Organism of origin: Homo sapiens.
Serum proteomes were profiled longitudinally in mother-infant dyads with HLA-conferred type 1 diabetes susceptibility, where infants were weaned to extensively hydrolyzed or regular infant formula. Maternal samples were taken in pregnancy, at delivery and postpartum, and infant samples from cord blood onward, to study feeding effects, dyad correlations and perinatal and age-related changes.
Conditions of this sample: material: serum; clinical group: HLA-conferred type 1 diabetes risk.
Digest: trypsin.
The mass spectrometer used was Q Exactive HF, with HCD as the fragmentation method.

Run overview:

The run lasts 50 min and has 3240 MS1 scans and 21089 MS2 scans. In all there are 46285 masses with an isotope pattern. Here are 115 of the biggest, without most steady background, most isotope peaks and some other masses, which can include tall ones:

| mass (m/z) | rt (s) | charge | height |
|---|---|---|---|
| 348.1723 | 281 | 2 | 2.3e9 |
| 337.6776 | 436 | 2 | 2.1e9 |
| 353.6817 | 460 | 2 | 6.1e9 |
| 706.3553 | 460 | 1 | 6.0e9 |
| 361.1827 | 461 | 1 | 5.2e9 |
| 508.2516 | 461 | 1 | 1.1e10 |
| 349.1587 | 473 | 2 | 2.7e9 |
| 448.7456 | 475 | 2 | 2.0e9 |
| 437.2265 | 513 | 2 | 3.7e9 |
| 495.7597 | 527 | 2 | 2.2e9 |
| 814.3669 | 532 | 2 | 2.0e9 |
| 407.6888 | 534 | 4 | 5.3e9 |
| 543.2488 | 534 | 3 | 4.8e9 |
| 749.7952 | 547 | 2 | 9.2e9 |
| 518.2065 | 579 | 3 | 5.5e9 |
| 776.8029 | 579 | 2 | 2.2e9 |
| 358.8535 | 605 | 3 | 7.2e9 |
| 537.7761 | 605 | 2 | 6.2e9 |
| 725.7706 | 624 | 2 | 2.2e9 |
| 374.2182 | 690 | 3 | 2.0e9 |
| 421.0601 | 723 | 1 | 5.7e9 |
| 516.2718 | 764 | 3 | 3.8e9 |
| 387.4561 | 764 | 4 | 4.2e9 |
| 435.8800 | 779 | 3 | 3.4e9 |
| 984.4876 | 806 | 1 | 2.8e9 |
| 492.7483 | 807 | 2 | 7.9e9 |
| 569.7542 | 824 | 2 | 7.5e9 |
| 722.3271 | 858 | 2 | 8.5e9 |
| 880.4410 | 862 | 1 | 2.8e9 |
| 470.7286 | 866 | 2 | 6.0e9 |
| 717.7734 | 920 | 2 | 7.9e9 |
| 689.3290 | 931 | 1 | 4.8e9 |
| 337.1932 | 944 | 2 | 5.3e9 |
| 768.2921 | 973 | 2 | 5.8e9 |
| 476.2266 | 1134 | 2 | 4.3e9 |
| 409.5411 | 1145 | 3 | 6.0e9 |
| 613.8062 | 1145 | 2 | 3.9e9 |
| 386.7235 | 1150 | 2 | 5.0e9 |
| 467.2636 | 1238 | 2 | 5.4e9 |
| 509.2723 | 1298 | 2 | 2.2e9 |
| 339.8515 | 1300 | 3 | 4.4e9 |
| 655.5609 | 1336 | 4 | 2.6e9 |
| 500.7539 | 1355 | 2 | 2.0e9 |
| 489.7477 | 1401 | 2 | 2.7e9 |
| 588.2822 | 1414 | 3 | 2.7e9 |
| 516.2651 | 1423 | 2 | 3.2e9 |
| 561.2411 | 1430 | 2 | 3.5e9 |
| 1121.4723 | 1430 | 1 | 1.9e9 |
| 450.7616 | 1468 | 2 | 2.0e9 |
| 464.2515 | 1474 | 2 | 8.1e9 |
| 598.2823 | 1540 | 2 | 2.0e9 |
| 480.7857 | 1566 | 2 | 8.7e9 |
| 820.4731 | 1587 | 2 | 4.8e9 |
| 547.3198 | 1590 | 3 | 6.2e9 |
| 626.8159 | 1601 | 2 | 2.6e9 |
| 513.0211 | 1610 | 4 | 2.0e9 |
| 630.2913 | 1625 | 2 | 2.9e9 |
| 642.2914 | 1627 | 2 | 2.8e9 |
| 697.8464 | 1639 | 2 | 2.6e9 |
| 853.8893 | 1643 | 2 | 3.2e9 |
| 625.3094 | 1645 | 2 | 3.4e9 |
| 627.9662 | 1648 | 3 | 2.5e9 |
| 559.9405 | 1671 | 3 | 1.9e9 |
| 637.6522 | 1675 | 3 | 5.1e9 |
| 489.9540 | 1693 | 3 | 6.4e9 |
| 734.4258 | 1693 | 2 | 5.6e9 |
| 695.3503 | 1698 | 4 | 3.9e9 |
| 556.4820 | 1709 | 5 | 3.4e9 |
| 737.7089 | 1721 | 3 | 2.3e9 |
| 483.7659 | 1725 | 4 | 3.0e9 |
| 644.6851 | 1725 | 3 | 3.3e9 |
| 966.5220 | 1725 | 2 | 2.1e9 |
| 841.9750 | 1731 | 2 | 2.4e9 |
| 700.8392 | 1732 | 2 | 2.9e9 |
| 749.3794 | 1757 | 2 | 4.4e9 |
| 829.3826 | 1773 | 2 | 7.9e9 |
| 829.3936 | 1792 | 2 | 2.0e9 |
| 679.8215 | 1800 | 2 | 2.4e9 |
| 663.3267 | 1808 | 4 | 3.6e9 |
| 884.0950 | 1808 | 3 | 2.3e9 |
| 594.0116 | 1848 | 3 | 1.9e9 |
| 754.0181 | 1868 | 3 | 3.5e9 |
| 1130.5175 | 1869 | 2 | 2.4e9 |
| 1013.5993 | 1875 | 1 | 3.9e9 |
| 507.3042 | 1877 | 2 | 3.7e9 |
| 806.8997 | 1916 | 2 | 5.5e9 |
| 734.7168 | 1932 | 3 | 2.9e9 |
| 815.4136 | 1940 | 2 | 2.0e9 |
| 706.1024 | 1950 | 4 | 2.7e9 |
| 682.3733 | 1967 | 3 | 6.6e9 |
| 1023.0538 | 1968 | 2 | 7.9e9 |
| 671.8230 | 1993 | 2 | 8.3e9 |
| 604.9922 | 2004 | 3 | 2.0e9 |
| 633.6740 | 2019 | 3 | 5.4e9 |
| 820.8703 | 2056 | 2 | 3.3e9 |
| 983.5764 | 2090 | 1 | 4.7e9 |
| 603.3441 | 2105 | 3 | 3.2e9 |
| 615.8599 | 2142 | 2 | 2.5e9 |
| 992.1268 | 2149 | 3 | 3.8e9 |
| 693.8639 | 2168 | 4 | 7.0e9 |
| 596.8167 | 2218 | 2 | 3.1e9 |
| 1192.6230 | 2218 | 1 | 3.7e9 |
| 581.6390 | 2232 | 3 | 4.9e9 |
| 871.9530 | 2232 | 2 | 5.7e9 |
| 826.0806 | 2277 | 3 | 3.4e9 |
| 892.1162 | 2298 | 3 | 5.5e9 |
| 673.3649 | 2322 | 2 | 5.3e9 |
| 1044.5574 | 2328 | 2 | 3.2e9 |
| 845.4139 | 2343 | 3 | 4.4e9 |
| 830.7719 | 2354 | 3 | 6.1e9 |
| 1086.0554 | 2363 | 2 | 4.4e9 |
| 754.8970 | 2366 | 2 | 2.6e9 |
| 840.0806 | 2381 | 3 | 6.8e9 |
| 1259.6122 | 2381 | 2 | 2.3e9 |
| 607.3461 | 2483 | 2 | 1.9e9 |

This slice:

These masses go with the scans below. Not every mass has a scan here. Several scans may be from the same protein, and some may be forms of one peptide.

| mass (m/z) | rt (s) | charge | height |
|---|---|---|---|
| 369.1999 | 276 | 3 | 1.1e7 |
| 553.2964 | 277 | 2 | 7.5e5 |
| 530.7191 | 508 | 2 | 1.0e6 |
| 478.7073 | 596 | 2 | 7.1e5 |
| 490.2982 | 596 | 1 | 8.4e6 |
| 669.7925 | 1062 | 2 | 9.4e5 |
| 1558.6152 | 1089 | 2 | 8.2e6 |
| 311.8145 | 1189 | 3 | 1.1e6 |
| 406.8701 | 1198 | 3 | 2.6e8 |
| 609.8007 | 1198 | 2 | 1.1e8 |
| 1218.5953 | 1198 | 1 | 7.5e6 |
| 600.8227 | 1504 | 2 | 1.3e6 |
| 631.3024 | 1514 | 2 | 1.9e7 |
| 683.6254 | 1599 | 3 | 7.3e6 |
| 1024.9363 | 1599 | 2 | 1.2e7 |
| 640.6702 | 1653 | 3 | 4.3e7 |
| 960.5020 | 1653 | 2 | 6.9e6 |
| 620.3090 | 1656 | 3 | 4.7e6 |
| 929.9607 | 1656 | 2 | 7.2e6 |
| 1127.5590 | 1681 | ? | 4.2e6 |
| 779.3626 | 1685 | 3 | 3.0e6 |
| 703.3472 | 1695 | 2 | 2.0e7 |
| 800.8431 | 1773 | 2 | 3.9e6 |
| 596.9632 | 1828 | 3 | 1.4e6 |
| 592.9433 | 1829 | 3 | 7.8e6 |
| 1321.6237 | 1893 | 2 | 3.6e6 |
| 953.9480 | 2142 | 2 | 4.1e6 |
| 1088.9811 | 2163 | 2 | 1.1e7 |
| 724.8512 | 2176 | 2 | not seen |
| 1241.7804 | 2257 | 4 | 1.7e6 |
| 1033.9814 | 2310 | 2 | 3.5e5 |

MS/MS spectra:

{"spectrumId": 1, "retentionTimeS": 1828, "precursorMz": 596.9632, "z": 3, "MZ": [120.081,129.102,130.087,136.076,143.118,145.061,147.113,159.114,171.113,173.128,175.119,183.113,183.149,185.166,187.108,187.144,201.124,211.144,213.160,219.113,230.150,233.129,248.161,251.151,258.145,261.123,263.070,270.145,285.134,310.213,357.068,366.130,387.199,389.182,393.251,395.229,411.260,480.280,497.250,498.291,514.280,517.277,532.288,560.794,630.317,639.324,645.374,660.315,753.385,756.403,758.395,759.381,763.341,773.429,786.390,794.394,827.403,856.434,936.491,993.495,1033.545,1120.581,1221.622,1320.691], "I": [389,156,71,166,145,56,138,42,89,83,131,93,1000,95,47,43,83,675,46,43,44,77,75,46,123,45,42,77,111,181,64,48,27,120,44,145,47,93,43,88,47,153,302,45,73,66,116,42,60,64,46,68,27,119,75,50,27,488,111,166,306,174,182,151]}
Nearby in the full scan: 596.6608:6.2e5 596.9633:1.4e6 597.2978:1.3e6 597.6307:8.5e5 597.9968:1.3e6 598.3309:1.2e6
Peptide call: VAFSDYIHPVC[+57.0215]LPDR, 99%
From: Prothrombin (F2, P00734)
Ion assignments: 120.08 imm. F, 136.08 imm. Y, 143.12 a2+, 171.11 b2+, 175.12 y1+, 366.13 internal SDY, 387.20 y3+, 497.25 y8++, 660.32 y5+, 759.38 y6+, 856.43 y7+, 993.50 y8+

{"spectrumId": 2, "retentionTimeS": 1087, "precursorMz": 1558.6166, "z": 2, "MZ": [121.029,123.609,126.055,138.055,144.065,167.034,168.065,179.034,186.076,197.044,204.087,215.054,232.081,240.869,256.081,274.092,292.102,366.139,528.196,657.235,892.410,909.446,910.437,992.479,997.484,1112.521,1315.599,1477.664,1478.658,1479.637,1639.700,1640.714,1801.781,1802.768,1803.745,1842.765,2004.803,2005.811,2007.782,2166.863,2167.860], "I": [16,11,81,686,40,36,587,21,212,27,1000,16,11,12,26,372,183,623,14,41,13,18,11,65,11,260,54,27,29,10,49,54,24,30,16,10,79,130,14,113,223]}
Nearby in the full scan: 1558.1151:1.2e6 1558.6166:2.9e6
Peptide call: not identified

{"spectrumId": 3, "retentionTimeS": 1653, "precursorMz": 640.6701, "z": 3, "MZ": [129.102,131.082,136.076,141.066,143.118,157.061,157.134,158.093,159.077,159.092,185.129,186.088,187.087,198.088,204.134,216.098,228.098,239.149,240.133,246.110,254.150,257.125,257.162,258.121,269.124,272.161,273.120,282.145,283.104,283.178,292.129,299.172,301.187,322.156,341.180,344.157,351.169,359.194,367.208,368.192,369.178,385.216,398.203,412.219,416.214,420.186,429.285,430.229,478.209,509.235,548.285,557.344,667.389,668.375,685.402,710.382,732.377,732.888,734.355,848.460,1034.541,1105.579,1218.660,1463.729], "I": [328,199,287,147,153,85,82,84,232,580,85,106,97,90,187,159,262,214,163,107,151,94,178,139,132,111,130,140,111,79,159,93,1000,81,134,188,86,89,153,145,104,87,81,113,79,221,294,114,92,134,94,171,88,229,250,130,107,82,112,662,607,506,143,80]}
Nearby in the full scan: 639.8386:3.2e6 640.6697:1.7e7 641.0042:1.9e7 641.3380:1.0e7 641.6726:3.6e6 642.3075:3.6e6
Peptide call: ASQGISSALAWYQQKPGK, 99%
From: Immunoglobulin kappa variable 1D-13 (IGKV1D-13, A0A0B4J2D9)
Ion assignments: 129.10 y1-H2O+, 131.08 a2+, 136.08 imm. Y, 141.07 b2-H2O+, 157.13 internal AL-CO, 158.09 internal QG-CO, 159.08 b2+, 159.09 imm. W, 185.13 internal AL, 186.09 internal QG, 198.09 internal SQ-H2O, 204.13 y2+, 216.10 internal SQ, 228.10 internal SSA-H2O, 246.11 internal SSA, 254.15 internal SAL-H2O, 257.13 internal QQ, 257.16 internal QK, 269.12 b3-H2O+, 272.16 internal SAL, 273.12 internal SQG, 283.18 y3-H2O+, 292.13 internal YQ, 299.17 internal QGI, 301.19 y3+, 344.16 b4+, 359.19 internal ISSA, 420.19 internal YQQ, 429.29 y4+, 478.21 internal WYQ, 548.29 internal YQQK, 557.34 y5+, 668.38 y6-NH3+, 685.40 y6+, 732.38 y13++, 848.46 y7+, 1034.54 y8+, 1105.58 y9+, 1218.66 y10+

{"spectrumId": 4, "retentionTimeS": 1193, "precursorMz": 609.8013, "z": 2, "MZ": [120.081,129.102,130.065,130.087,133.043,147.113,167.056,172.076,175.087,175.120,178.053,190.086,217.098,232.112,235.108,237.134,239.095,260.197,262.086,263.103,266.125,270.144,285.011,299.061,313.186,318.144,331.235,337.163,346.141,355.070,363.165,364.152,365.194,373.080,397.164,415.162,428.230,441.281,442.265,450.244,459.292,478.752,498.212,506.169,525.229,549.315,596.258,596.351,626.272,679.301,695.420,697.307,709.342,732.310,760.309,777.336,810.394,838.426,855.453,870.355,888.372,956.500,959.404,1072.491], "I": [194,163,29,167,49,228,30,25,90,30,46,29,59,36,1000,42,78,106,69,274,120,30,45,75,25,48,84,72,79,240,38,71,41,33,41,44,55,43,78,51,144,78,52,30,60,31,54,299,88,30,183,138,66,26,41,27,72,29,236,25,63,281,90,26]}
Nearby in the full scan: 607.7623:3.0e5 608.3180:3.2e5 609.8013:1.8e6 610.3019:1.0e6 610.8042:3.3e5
Peptide call: DFTC[+57.0215]VHQALK, 99%
From: Plasma protease C1 inhibitor (SERPING1, P05155)
Ion assignments: 120.08 imm. F, 129.10 y1-H2O+, 130.09 y1-NH3+, 133.04 imm. C(cam), 147.11 y1+, 235.11 a2+, 237.13 internal VH, 260.20 y2+, 262.09 internal TC[+57.0215], 263.10 b2+, 266.13 internal HQ, 313.19 internal QAL, 331.24 y3+, 337.16 internal HQA, 346.14 b3-H2O+, 364.15 b3+, 365.19 internal VHQ, 397.16 internal C[+57.0215]VH, 428.23 y7++, 441.28 y4-H2O+, 442.27 y4-NH3+, 450.24 internal HQAL, 459.29 y4+, 478.75 y8++, 498.21 internal TC[+57.0215]VH, 506.17 b4-H2O+, 596.35 y5+, 695.42 y6+, 732.31 a6+, 760.31 b6+, 838.43 y7-NH3+, 855.45 y7+, 870.36 b7-H2O+, 888.37 b7+, 956.50 y8+, 959.40 b8+, 1072.49 b9+

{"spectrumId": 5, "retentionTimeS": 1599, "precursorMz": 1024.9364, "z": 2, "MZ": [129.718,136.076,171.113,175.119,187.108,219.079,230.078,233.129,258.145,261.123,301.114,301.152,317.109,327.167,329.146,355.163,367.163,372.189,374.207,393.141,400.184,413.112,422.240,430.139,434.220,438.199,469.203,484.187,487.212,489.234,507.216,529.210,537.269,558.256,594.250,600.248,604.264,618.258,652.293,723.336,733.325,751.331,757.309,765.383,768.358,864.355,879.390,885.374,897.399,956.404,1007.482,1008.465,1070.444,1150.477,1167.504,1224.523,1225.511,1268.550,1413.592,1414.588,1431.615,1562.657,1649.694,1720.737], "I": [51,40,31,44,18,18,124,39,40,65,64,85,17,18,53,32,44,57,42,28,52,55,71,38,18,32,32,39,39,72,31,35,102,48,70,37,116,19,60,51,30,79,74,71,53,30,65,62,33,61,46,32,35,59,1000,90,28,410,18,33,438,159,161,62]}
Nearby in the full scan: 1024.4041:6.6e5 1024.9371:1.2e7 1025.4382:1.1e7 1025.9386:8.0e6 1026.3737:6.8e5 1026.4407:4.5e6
Peptide call: GGDVASMYTPNAQYC[+57.0215]QMR, 99%
From: Plasma kallikrein (KLKB1, P03952)
Ion assignments: 136.08 imm. Y, 171.11 internal VA, 175.12 y1+, 219.08 internal SM, 230.08 b3+, 258.15 internal VAS, 301.15 a4+, 329.15 b4+, 372.19 a5+, 400.18 b5+, 434.22 y3+, 469.20 b6-H2O+, 487.21 b6+, 594.25 y4+, 600.25 b7-H2O+, 618.26 b7+, 757.31 y5+, 864.36 b9-H2O+, 885.37 y6+, 956.40 y7+, 1070.44 y8+, 1150.48 y9-NH3+, 1167.50 y9+, 1268.55 y10+, 1413.59 y11-H2O+, 1414.59 y11-NH3+, 1431.62 y11+, 1562.66 y12+, 1649.69 y13+, 1720.74 y14+

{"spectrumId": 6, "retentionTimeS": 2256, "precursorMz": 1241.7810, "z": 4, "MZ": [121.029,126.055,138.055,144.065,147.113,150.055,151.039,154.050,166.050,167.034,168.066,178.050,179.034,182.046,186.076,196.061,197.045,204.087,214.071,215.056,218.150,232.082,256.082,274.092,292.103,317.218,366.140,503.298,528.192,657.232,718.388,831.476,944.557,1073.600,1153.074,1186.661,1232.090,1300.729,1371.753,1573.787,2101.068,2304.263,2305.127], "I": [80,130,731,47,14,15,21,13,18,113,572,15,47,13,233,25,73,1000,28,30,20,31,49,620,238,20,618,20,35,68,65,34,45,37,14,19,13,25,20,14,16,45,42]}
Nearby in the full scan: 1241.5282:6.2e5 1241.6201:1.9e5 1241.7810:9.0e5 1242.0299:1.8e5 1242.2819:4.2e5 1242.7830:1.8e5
Peptide call: no peptide assigned

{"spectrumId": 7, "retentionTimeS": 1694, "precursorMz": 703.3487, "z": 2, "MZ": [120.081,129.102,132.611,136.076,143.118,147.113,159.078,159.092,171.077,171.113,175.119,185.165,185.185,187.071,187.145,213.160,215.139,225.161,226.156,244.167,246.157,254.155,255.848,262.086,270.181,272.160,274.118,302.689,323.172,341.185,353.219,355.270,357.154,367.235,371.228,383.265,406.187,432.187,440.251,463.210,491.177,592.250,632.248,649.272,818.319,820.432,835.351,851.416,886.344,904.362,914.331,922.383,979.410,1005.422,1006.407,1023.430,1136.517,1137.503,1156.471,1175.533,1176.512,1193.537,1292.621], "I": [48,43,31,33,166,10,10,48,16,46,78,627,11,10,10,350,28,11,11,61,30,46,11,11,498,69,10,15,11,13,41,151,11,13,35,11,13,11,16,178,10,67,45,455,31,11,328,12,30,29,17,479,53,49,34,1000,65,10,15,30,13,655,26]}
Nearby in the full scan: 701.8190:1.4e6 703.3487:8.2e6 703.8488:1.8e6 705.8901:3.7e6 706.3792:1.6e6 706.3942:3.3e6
Peptide call: LVGITSWGEGC[+57.0215]AR, 99%
From: Plasma kallikrein (KLKB1, P03952)
Ion assignments: 143.12 internal GI-CO, 159.08 internal GE-CO, 159.09 imm. W, 171.11 internal GI, 175.12 y1+, 185.17 a2+, 187.07 internal GE, 187.15 internal IT-CO, 213.16 b2+, 215.14 internal IT, 246.16 y2+, 270.18 b3+, 272.16 internal GIT, 274.12 internal SW, 355.27 a4+, 371.23 internal VGIT, 383.27 b4+, 406.19 y3+, 432.19 internal TSWG, 463.21 y4+, 592.25 y5+, 632.25 y6-NH3+, 649.27 y6+, 818.32 y7-NH3+, 835.35 y7+, 922.38 y8+, 1005.42 y9-H2O+, 1006.41 y9-NH3+, 1023.43 y9+, 1136.52 y10+, 1175.53 y11-H2O+, 1176.51 y11-NH3+, 1193.54 y11+

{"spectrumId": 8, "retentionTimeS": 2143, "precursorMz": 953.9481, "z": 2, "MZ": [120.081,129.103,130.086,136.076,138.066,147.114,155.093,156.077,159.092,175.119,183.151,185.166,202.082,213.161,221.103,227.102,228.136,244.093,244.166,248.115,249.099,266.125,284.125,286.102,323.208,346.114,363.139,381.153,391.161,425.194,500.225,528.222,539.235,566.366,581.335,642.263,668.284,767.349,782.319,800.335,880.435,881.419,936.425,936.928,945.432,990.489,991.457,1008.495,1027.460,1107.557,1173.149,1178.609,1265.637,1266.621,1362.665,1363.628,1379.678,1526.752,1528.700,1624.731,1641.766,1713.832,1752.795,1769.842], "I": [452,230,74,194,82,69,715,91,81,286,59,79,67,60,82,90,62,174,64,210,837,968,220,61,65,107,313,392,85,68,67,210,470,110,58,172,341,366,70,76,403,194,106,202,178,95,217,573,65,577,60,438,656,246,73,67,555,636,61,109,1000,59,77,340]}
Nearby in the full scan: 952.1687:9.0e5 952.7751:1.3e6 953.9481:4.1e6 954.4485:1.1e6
Peptide call: HQDFNSAVQLVENFCR, 99%
From: Prothrombin (F2, P00734)
Ion assignments: 120.08 imm. F, 175.12 y1+, 185.17 internal LV-CO, 202.08 internal NS, 213.16 internal LV, 228.14 internal VQ, 244.09 internal QD, 248.12 b2-H2O+, 249.10 b2-NH3+, 266.13 b2+, 363.14 b3-H2O+, 381.15 b3+, 391.16 internal QDF, 425.19 y3+, 500.23 a4+, 528.22 b4+, 539.24 y4+, 642.26 b5+, 668.28 y5+, 767.35 y6+, 782.32 b7-H2O+, 800.34 b7+, 880.44 y7+, 945.43 precursor-NH3++, 990.49 y8-H2O+, 991.46 y8-NH3+, 1008.50 y8+, 1027.46 b9+, 1107.56 y9+, 1178.61 y10+, 1265.64 y11+, 1362.67 y12-NH3+, 1379.68 y12+, 1526.75 y13+, 1624.73 y14-NH3+, 1641.77 y14+, 1752.80 y15-NH3+, 1769.84 y15+

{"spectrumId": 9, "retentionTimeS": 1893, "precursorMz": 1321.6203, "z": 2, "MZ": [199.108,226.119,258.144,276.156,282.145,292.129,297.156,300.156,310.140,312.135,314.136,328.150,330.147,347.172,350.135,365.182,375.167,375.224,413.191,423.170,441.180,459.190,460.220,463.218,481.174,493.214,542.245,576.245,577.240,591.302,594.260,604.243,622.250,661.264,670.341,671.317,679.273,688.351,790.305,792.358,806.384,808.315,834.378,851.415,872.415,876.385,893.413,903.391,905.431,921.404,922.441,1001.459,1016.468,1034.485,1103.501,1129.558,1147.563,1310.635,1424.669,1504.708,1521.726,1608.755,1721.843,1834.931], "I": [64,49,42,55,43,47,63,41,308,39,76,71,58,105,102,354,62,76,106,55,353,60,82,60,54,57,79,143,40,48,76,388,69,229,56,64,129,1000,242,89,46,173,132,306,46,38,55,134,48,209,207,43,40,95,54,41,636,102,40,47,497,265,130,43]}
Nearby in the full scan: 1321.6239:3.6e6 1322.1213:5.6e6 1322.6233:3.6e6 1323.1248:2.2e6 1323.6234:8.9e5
Peptide call: EPTMYGEILSPNYPQAYPSEVEK, 99%
From: Complement C1s subcomponent (C1S, P09871)
Ion assignments: 199.11 a2+, 226.12 internal PQ, 258.14 y2-H2O+, 276.16 y2+, 297.16 internal PQA, 300.16 a3+, 310.14 b3-H2O+, 312.14 internal PTM-H2O, 314.14 internal PSE, 328.15 b3+, 330.15 internal PTM, 350.14 internal YGE, 375.17 internal PNY, 375.22 y3+, 441.18 b4-H2O+, 459.19 b4+, 460.22 internal YPQA, 463.22 internal YGEI, 481.17 internal MYGE, 493.21 internal PTMY, 542.25 internal PSEVE, 591.30 y5+, 594.26 a5+, 604.24 b5-H2O+, 622.25 b5+, 661.26 b6-H2O+, 670.34 y6-H2O+, 671.32 y6-NH3+, 679.27 b6+, 688.35 y6+, 790.31 b7-H2O+, 808.32 b7+, 834.38 y7-NH3+, 851.42 y7+, 893.41 a8+, 903.39 b8-H2O+, 905.43 y8-NH3+, 921.40 b8+, 922.44 y8+, 1016.47 b9-H2O+, 1034.49 b9+, 1103.50 b10-H2O+, 1129.56 y10-H2O+, 1147.56 y10+, 1310.64 y11+, 1424.67 y12+, 1504.71 y13-NH3+, 1521.73 y13+, 1608.76 y14+, 1721.84 y15+, 1834.93 y16+

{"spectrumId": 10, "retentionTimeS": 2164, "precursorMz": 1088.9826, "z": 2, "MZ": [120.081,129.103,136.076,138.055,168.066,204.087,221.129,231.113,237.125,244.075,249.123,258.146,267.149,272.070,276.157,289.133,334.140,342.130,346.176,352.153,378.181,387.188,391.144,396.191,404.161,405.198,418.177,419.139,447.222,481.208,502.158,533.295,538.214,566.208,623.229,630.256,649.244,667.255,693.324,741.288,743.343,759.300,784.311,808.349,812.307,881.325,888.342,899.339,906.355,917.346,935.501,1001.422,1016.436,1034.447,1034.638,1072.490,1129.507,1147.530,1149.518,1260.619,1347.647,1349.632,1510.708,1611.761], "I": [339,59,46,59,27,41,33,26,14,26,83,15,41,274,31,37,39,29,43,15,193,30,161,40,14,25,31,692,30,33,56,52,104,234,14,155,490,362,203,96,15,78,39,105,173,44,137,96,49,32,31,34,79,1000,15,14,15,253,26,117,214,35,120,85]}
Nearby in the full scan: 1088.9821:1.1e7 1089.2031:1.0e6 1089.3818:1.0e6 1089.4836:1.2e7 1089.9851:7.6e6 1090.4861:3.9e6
Peptide call: C[+57.0215]Q[-17.0265]FFTYSLLPEDC[+57.0215]KEEK, 75%; or something unlisted, 25%
From: Plasma kallikrein (KLKB1, P03952), if the peptide is right
Ion assignments: 120.08 imm. F, 129.10 y1-H2O+, 136.08 imm. Y, 221.13 internal FT-CO, 231.11 internal FT-H2O, 244.08 a2+, 249.12 internal FT, 258.15 y2-H2O+, 272.07 b2+, 276.16 y2+, 289.13 internal C[+57.0215]K, 334.14 internal TYS-H2O, 342.13 internal PED, 352.15 internal TYS, 378.18 internal FFT-H2O, 387.19 y3-H2O+, 391.14 a3+, 396.19 internal FFT, 404.16 internal DC[+57.0215]K, 405.20 y3+, 418.18 internal C[+57.0215]KE, 419.14 b3+, 502.16 internal PEDC[+57.0215], 533.30 y4+, 538.21 a4+, 566.21 b4+, 630.26 internal PEDC[+57.0215]K, 649.24 b5-H2O+, 667.26 b5+, 693.32 y5+, 759.30 internal PEDC[+57.0215]KE, 808.35 y6+, 812.31 b6-H2O+, 899.34 b7-H2O+, 917.35 b7+, 1016.44 y8-H2O+, 1034.45 y8+, 1147.53 y9+, 1260.62 y10+, 1347.65 y11+, 1510.71 y12+, 1611.76 y13+

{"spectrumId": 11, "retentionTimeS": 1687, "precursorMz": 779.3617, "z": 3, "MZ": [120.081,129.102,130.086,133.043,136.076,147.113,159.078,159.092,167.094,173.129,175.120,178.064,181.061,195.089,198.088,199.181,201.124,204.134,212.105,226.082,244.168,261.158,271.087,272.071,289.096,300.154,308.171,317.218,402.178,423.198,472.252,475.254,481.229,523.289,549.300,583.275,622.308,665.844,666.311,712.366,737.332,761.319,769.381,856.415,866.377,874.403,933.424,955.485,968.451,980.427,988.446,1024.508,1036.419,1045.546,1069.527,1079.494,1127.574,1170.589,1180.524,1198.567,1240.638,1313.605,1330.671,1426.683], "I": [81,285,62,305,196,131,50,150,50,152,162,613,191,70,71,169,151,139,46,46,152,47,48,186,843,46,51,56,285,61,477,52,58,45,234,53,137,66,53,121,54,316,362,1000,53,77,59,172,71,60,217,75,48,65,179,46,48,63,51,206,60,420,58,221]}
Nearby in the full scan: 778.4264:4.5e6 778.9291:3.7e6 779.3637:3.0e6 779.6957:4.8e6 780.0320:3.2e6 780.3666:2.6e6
Peptide call: C[+57.0215]QIAGWGHLDENVSGYSSSLR, 99%
From: Hepatocyte growth factor activator serine protease (HGFAC, Q04756)
Ion assignments: 133.04 a1+, 136.08 imm. Y, 159.09 imm. W, 167.09 internal GH-CO, 173.13 internal SL-CO, 175.12 y1+, 195.09 internal GH, 201.12 internal SL, 271.09 b2-H2O+, 272.07 b2-NH3+, 289.10 b2+, 308.17 internal GHL, 402.18 b3+, 423.20 internal GHLD, 549.30 y5+, 712.37 y6+, 769.38 y7+, 856.42 y8+, 955.49 y9+, 1024.51 y19++, 1069.53 y10+, 1198.57 y11+, 1313.61 y12+, 1426.68 y13+

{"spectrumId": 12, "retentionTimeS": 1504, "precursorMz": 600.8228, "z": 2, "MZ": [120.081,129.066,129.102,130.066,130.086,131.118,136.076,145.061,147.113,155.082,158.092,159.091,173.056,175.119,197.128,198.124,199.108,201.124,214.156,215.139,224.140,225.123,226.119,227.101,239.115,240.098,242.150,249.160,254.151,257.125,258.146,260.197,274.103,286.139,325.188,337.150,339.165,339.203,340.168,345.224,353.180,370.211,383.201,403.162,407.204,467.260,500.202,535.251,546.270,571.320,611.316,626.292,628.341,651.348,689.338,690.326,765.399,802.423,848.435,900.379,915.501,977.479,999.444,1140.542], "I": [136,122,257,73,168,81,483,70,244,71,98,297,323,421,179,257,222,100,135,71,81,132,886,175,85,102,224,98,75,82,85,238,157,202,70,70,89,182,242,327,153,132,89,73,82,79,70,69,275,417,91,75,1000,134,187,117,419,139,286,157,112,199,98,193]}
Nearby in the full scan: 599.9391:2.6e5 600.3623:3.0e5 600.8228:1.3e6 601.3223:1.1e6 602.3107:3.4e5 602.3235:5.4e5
Peptide call: [+43.0058]-EIIIHQNYK, 85%; or something unlisted, 15%
From: Plasma kallikrein (KLKB1, P03952)
Ion assignments: 129.10 y1-H2O+, 130.09 y1-NH3+, 136.08 imm. Y, 145.06 a1+, 147.11 y1+, 173.06 b1+, 258.15 a2+, 286.14 b2+, 325.19 b5++, 535.25 y4-NH3+, 689.34 y5+, 802.42 y6+, 915.50 y7+

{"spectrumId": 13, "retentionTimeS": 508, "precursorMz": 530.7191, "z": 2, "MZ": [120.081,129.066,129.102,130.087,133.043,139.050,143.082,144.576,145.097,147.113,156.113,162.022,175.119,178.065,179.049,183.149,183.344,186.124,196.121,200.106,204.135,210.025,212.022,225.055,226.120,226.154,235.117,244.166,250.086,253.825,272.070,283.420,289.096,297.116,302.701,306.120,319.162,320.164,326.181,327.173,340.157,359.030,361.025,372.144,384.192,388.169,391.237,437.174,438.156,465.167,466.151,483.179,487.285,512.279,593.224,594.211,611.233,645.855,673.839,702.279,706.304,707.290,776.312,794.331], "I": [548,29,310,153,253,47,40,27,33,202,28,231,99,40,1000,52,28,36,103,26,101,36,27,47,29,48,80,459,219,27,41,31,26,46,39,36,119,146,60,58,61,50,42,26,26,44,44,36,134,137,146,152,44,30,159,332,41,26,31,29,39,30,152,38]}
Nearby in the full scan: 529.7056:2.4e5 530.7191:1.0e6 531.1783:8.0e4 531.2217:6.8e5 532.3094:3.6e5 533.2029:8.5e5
Peptide call: QC[+57.0215]GHQISAC[+57.0215], 99%
From: Plasma kallikrein (KLKB1, P03952)
Ion assignments: 133.04 imm. C(cam), 179.05 y1+, 250.09 y2+, 272.07 b2-NH3+, 289.10 b2+, 297.12 b5-H2O++, 306.12 b5++, 465.17 b4-H2O+, 466.15 b4-NH3+, 483.18 b4+, 593.22 b5-H2O+, 594.21 b5-NH3+, 611.23 b5+, 706.30 b6-H2O+, 707.29 b6-NH3+, 794.33 b7-NH3+

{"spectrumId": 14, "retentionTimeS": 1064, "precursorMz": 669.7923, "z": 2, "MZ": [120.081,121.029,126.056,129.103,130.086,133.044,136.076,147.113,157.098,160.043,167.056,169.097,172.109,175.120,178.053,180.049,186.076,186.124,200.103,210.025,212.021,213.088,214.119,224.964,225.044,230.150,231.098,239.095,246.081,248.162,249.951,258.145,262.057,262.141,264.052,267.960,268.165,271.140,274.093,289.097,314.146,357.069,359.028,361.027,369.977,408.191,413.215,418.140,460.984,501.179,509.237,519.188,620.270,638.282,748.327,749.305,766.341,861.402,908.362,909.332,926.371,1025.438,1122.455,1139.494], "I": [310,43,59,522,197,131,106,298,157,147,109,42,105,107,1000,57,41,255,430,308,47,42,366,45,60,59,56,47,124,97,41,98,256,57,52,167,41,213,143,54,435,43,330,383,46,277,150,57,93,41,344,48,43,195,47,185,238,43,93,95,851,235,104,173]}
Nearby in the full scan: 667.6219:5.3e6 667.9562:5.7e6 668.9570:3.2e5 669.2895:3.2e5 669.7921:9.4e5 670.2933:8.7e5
Peptide call: [+43.0058]-GVNVC[+57.0215]QETC[+57.0215]TK, 90%
From: Plasma kallikrein (KLKB1, P03952)
Ion assignments: 129.10 y1-H2O+, 130.09 y1-NH3+, 133.04 imm. C(cam), 147.11 y1+, 172.11 a2+, 186.12 internal VN-CO, 200.10 b2+, 213.09 internal ET-H2O, 214.12 internal VN, 230.15 y2-H2O+, 231.10 internal ET, 248.16 y2+, 289.10 internal C[+57.0215]Q, 314.15 b3+, 408.19 y3+, 413.22 b4+, 418.14 internal C[+57.0215]QE, 509.24 y4+, 519.19 internal C[+57.0215]QET, 620.27 y5-H2O+, 638.28 y5+, 748.33 y6-H2O+, 749.31 y6-NH3+, 766.34 y6+, 908.36 y7-H2O+, 926.37 y7+, 1025.44 y8+, 1122.46 y9-NH3+, 1139.49 y9+

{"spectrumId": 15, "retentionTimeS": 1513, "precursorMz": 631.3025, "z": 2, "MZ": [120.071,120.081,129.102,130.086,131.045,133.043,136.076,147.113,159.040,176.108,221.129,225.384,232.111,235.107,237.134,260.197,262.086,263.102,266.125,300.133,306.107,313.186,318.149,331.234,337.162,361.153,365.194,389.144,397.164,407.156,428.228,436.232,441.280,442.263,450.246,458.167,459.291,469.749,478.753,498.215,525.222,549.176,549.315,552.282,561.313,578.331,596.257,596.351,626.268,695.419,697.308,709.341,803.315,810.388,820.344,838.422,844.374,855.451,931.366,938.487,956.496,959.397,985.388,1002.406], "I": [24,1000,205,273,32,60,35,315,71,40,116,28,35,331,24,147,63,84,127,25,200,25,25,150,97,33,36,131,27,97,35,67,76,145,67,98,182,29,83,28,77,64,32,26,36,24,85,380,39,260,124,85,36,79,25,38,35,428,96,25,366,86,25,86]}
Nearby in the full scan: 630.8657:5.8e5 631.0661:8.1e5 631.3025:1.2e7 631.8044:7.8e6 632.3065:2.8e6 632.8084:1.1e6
Compared with scan 4, this peptide measures about 43.00 Da heavier. The peaks in common include that scan's y3+, y4+, y5+, y6+, y7+, y7++, y8+ and y8++. Shifted by that mass: that scan's b2+ to 306.11, b3+ to 407.16, b6+ to 803.32, b7+ to 931.37, b8+ to 1002.41.
Peptide call: [+43.0058]-DFTC[+57.0215]VHQALK, 90%
From: Plasma protease C1 inhibitor (SERPING1, P05155)
Ion assignments: 120.08 imm. F, 129.10 y1-H2O+, 130.09 y1-NH3+, 131.05 a1+, 133.04 imm. C(cam), 147.11 y1+, 159.04 b1+, 237.13 internal VH, 260.20 y2+, 262.09 internal TC[+57.0215], 266.13 internal HQ, 306.11 b2+, 313.19 internal QAL, 331.23 y3+, 337.16 internal HQA, 361.15 internal TC[+57.0215]V, 365.19 internal VHQ, 389.14 b3-H2O+, 397.16 internal C[+57.0215]VH, 407.16 b3+, 428.23 y7++, 436.23 internal VHQA, 441.28 y4-H2O+, 442.26 y4-NH3+, 450.25 internal HQAL, 459.29 y4+, 469.75 y8-H2O++, 478.75 y8++, 498.22 internal TC[+57.0215]VH, 525.22 internal C[+57.0215]VHQ, 549.18 b4-H2O+, 552.28 y9++, 596.35 y5+, 695.42 y6+, 803.32 b6+, 838.42 y7-NH3+, 855.45 y7+, 931.37 b7+, 938.49 y8-H2O+, 956.50 y8+, 985.39 b8-NH3+, 1002.41 b8+

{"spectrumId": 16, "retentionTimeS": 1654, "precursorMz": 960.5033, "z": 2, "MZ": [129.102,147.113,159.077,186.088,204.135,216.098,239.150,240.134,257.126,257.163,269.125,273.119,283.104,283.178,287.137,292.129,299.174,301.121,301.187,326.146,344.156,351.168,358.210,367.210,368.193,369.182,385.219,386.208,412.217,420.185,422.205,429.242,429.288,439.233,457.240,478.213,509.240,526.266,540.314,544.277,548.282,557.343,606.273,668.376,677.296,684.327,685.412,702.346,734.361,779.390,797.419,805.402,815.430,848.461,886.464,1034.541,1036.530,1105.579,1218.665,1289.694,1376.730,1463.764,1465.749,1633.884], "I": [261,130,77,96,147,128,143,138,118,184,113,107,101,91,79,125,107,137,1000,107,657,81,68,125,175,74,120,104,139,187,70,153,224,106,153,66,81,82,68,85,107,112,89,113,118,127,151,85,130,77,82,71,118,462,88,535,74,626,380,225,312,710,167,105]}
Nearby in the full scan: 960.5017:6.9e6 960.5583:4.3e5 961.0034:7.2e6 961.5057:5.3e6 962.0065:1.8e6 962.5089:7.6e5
The same neutral mass as scan 3, at another charge and at about the same time. Recurring here: scan 3's y3+, y4+, y5+, y6+, y7+, y8+, y9+ and y10+.
Peptide call: ASQGISSALAWYQQKPGK, 99%
From: Immunoglobulin kappa variable 1D-13 (IGKV1D-13, A0A0B4J2D9)
Ion assignments: 129.10 y1-H2O+, 147.11 y1+, 159.08 b2+, 186.09 internal QG, 204.14 y2+, 216.10 internal SQ, 257.13 internal QQ, 257.16 internal QK, 269.13 b3-H2O+, 273.12 internal SQG, 283.18 y3-H2O+, 287.14 b3+, 292.13 internal YQ, 299.17 internal QGI, 301.19 y3+, 326.15 b4-H2O+, 344.16 b4+, 385.22 internal QQK, 420.19 internal YQQ, 429.29 y4+, 439.23 b5-H2O+, 457.24 b5+, 526.27 b6-H2O+, 540.31 y5-NH3+, 544.28 b6+, 548.28 internal YQQK, 557.34 y5+, 668.38 y6-NH3+, 684.33 b8-H2O+, 685.41 y6+, 702.35 b8+, 797.42 b9-H2O+, 815.43 b9+, 848.46 y7+, 886.46 b10+, 1034.54 y8+, 1105.58 y9+, 1218.67 y10+, 1289.69 y11+, 1376.73 y12+, 1463.76 y13+, 1633.88 y15+

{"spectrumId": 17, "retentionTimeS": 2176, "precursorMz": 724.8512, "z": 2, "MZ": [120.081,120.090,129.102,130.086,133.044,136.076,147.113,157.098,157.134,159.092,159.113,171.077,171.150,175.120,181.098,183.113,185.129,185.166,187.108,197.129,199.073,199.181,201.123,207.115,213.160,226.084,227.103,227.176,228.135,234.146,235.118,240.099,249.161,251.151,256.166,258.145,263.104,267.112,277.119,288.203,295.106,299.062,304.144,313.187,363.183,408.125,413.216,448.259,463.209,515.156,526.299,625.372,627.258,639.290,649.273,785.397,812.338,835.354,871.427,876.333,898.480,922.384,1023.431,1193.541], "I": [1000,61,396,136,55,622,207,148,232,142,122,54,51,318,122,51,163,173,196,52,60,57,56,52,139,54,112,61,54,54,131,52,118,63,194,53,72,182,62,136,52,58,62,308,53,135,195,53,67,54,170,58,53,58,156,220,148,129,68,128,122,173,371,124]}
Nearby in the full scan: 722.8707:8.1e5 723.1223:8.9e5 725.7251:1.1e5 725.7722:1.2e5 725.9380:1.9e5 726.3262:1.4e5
Compared with scan 7, this peptide measures about 43.00 Da heavier. Recurring here: that scan's y1+, y4+, y6+, y7+, y8+, y9+ and y11+. Moved by the same mass: that scan's b2+ to 256.17, b3+ to 313.19.
Peptide call: [+43.0058]-LVGITSWGEGC[+57.0215]AR, 85%; or something unlisted, 15%
From: Plasma kallikrein (KLKB1, P03952)
Ion assignments: 129.10 a1+, 133.04 imm. C(cam), 157.10 b1+, 159.09 imm. W, 175.12 y1+, 256.17 b2+, 313.19 b3+, 463.21 y4+, 649.27 y6+, 835.35 y7+, 922.38 y8+, 1023.43 y9+, 1193.54 y11+

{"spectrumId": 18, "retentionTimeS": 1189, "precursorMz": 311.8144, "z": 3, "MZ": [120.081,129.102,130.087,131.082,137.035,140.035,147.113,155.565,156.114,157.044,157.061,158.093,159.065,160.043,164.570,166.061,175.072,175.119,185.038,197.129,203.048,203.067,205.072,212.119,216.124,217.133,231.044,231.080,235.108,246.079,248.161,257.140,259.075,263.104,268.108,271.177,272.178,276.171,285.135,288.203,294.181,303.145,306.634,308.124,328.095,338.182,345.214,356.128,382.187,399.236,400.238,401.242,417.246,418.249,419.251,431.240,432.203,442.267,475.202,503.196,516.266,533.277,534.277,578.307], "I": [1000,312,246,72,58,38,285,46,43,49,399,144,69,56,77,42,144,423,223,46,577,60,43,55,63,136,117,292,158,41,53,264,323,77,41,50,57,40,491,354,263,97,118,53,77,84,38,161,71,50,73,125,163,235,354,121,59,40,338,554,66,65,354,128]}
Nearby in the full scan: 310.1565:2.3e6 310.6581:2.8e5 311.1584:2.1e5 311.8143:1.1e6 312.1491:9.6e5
Peptide call: M[+15.9949]E[-18.0106]PFHFK, 90%
From: Plasma protease C1 inhibitor (SERPING1, P05155)
Ion assignments: 120.08 imm. F, 129.10 y1-H2O+, 130.09 y1-NH3+, 147.11 y1+, 216.12 y3++, 231.08 a2+, 259.08 b2+, 276.17 y2-H2O+, 294.18 y2+, 338.18 y5++, 356.13 b3+, 382.19 internal PFH, 431.24 y3+, 432.20 internal FHF, 475.20 a4+, 503.20 b4+, 578.31 y4+

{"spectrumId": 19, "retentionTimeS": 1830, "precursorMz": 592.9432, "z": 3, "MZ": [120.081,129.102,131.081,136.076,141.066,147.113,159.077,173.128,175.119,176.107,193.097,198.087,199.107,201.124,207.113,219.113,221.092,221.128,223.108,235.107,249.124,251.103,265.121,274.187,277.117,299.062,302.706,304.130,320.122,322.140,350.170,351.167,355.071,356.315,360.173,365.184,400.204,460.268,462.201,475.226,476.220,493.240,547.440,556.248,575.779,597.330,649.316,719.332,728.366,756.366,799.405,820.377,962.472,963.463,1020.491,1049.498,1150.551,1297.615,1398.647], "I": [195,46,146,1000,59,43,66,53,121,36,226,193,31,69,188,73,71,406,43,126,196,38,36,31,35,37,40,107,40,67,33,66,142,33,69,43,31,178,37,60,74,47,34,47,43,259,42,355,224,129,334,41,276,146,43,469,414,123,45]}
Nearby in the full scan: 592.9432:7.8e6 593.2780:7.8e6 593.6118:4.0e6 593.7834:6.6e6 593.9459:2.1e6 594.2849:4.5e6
Peptide call: ASGYTFTSYAMHWVR, 99%
From: Immunoglobulin heavy variable 1-3 (IGHV1-3, A0A0C4DH29)
Ion assignments: 120.08 imm. F, 131.08 a2+, 136.08 imm. Y, 141.07 b2-H2O+, 159.08 b2+, 175.12 y1+, 193.10 internal GY-CO, 198.09 b3-H2O+, 207.11 internal YA-CO, 221.09 internal GY, 221.13 internal TF-CO, 223.11 internal SY-CO, 235.11 internal YA, 249.12 internal TF, 251.10 internal SY, 265.12 internal YT, 274.19 y2+, 304.13 internal GYT-H2O, 322.14 internal GYT, 350.17 internal TFT, 400.20 y6++, 460.27 y3+, 462.20 b5-H2O+, 575.78 y9++, 597.33 y4+, 649.32 y10++, 728.37 y5+, 799.41 y6+, 962.47 y7+, 1049.50 y8+, 1150.55 y9+, 1297.62 y10+, 1398.65 y11+

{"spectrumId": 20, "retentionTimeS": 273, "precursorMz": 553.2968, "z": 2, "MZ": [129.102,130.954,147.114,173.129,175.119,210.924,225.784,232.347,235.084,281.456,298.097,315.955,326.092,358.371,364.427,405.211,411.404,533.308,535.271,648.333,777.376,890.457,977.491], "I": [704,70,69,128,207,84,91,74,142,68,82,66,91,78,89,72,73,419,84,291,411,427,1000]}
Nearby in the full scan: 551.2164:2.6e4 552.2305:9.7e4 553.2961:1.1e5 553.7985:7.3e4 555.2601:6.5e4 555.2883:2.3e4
Peptide call: KSLEDKTER, 99%
From: Prothrombin (F2, P00734)
Ion assignments: 175.12 y1+, 405.21 y3+, 533.31 y4+, 648.33 y5+, 777.38 y6+, 890.46 y7+, 977.49 y8+

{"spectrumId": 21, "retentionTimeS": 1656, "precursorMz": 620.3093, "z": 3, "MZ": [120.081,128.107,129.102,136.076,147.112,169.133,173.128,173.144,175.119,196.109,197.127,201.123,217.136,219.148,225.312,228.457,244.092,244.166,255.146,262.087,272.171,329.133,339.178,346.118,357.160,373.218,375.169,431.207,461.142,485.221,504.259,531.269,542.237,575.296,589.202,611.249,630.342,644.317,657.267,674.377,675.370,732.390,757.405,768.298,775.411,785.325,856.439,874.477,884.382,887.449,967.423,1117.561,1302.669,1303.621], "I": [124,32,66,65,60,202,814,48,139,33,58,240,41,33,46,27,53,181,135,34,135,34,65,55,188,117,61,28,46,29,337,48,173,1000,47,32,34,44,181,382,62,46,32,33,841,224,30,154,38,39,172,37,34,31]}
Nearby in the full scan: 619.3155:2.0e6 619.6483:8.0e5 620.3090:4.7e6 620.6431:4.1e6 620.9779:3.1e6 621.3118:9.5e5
Peptide call: SIPVC[+57.0215]GQDQVTVAMTPR, 99%
From: Prothrombin (F2, P00734)
Ion assignments: 169.13 internal PV-CO, 173.13 a2+, 175.12 y1+, 197.13 internal PV, 201.12 b2+, 244.09 internal QD, 255.15 y2-NH3+, 272.17 y2+, 346.12 internal C[+57.0215]GQ, 357.16 internal PVC[+57.0215], 373.22 y3+, 461.14 internal C[+57.0215]GQD, 504.26 y4+, 542.24 internal PVC[+57.0215]GQ, 575.30 y5+, 657.27 internal PVC[+57.0215]GQD, 757.41 y7-H2O+, 775.41 y7+, 874.48 y8+, 967.42 b9-H2O+, 1117.56 y10+

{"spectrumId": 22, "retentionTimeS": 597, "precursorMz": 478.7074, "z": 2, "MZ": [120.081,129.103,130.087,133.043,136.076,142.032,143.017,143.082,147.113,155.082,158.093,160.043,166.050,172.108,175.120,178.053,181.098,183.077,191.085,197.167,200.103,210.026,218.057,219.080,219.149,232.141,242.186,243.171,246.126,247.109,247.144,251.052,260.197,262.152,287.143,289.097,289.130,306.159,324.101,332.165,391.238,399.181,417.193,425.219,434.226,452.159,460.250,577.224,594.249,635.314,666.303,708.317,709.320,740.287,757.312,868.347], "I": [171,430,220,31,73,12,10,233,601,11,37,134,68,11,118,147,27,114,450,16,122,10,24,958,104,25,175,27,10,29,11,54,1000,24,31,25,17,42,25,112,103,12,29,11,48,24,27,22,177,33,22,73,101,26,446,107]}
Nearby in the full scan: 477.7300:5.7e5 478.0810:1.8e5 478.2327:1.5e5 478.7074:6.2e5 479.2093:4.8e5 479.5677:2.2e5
Relative to scan 5, this peptide measures about 1092.46 Da lighter. Shared peaks include scan 5's y1+, y4+ and y5+.
Peptide call: AQYC[+57.0215]QMR, 99%
From: Plasma kallikrein (KLKB1, P03952)
Ion assignments: 133.04 imm. C(cam), 136.08 imm. Y, 158.09 y1-NH3+, 172.11 a2+, 175.12 y1+, 183.08 b2-NH3+, 200.10 b2+, 289.13 y2-NH3+, 306.16 y2+, 417.19 y3-NH3+, 577.22 y4-NH3+, 594.25 y4+, 740.29 y5-NH3+, 757.31 y5+, 868.35 y6-NH3+

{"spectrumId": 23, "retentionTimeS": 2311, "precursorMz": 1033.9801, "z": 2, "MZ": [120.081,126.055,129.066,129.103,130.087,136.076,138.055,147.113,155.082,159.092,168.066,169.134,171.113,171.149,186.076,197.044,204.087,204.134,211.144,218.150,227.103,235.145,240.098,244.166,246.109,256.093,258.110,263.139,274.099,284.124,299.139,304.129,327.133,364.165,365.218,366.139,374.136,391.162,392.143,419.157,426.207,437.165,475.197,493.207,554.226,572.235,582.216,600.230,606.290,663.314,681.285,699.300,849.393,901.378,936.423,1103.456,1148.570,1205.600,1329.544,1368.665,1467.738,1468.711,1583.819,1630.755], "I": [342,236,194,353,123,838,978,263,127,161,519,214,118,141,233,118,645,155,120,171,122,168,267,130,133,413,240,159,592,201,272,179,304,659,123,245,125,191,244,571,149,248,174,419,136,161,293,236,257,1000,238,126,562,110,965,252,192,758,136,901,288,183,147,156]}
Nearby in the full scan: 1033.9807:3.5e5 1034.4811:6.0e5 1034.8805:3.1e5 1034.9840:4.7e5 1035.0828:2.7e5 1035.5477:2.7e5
Peptide call: DGTYYVYGIVSWGLEC[+57.0215]GK, 99%
From: Factor VII-activating protease (HABP2, Q14520)
Ion assignments: 129.10 y1-H2O+, 130.09 y1-NH3+, 136.08 imm. Y, 147.11 y1+, 159.09 imm. W, 171.11 internal GI, 204.13 y2+, 235.15 internal YV-CO, 246.11 a3+, 256.09 b3-H2O+, 263.14 internal YV, 274.10 b3+, 299.14 internal YY-CO, 327.13 internal YY, 364.17 y3+, 419.16 b4-H2O+, 437.17 b4+, 475.20 y4-H2O+, 493.21 y4+, 572.24 a5+, 582.22 b5-H2O+, 600.23 b5+, 606.29 y5+, 663.31 y6+, 681.29 b6-H2O+, 699.30 b6+, 849.39 y7+, 901.38 b8-H2O+, 936.42 y8+, 1148.57 y10+, 1205.60 y11+, 1368.67 y12+, 1467.74 y13+

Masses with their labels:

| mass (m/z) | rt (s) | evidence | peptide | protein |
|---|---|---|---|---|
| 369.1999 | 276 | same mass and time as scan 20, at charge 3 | KSLEDKTER | F2 |
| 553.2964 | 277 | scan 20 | KSLEDKTER | F2 |
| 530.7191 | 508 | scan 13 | QC[+57.0215]GHQISAC[+57.0215] | KLKB1 |
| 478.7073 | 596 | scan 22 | AQYC[+57.0215]QMR | KLKB1 |
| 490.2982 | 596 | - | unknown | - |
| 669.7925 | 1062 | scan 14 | [+43.0058]-GVNVC[+57.0215]QETC[+57.0215]TK | KLKB1 |
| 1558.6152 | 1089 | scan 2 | unknown | - |
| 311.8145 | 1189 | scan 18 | M[+15.9949]E[-18.0106]PFHFK | SERPING1 |
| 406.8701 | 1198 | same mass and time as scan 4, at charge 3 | DFTC[+57.0215]VHQALK | SERPING1 |
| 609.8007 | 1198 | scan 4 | DFTC[+57.0215]VHQALK | SERPING1 |
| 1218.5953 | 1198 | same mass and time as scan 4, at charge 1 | DFTC[+57.0215]VHQALK | SERPING1 |
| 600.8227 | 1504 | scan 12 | [+43.0058]-EIIIHQNYK | KLKB1 |
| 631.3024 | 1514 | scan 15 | [+43.0058]-DFTC[+57.0215]VHQALK | SERPING1 |
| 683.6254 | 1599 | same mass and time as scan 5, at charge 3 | GGDVASMYTPNAQYC[+57.0215]QMR | KLKB1 |
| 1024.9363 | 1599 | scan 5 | GGDVASMYTPNAQYC[+57.0215]QMR | KLKB1 |
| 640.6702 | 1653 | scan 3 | ASQGISSALAWYQQKPGK | IGKV1D-13 |
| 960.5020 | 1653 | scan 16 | ASQGISSALAWYQQKPGK | IGKV1D-13 |
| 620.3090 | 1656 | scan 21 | SIPVC[+57.0215]GQDQVTVAMTPR | F2 |
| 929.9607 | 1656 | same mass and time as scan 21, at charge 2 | SIPVC[+57.0215]GQDQVTVAMTPR | F2 |
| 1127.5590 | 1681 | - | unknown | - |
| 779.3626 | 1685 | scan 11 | C[+57.0215]QIAGWGHLDENVSGYSSSLR | HGFAC |
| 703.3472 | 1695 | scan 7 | LVGITSWGEGC[+57.0215]AR | KLKB1 |
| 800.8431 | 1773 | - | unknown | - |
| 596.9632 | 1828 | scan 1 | VAFSDYIHPVC[+57.0215]LPDR | F2 |
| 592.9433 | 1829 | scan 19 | ASGYTFTSYAMHWVR | IGHV1-3 |
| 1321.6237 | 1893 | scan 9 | EPTMYGEILSPNYPQAYPSEVEK | C1S |
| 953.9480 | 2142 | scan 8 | HQDFNSAVQLVENFCR | F2 |
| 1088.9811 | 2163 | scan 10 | C[+57.0215]Q[-17.0265]FFTYSLLPEDC[+57.0215]KEEK (uncertain) | KLKB1, if the peptide is right |
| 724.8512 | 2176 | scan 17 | [+43.0058]-LVGITSWGEGC[+57.0215]AR | KLKB1 |
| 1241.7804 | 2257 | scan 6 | unknown | - |
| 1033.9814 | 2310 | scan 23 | DGTYYVYGIVSWGLEC[+57.0215]GK | HABP2 |

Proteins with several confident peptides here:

- Scans 1, 8, 20 and 21: 4 peptides of Prothrombin (F2, P00734). These scans cover residues 182-198, 248-263, 345-353 and 472-486 of its 622 residues.
- Scans 4, 15 and 18: 2 peptides of Plasma protease C1 inhibitor (SERPING1, P05155). These scans cover residues 202-211 and 310-316 of its 500 residues.
- Scans 5, 7, 12, 13, 14, 17 and 22: 6 peptides of Plasma kallikrein (KLKB1, P03952). These scans cover residues 33-50, 103-111, 314-324, 468-476 and 592-604 of its 638 residues. Scan 10 may belong here too.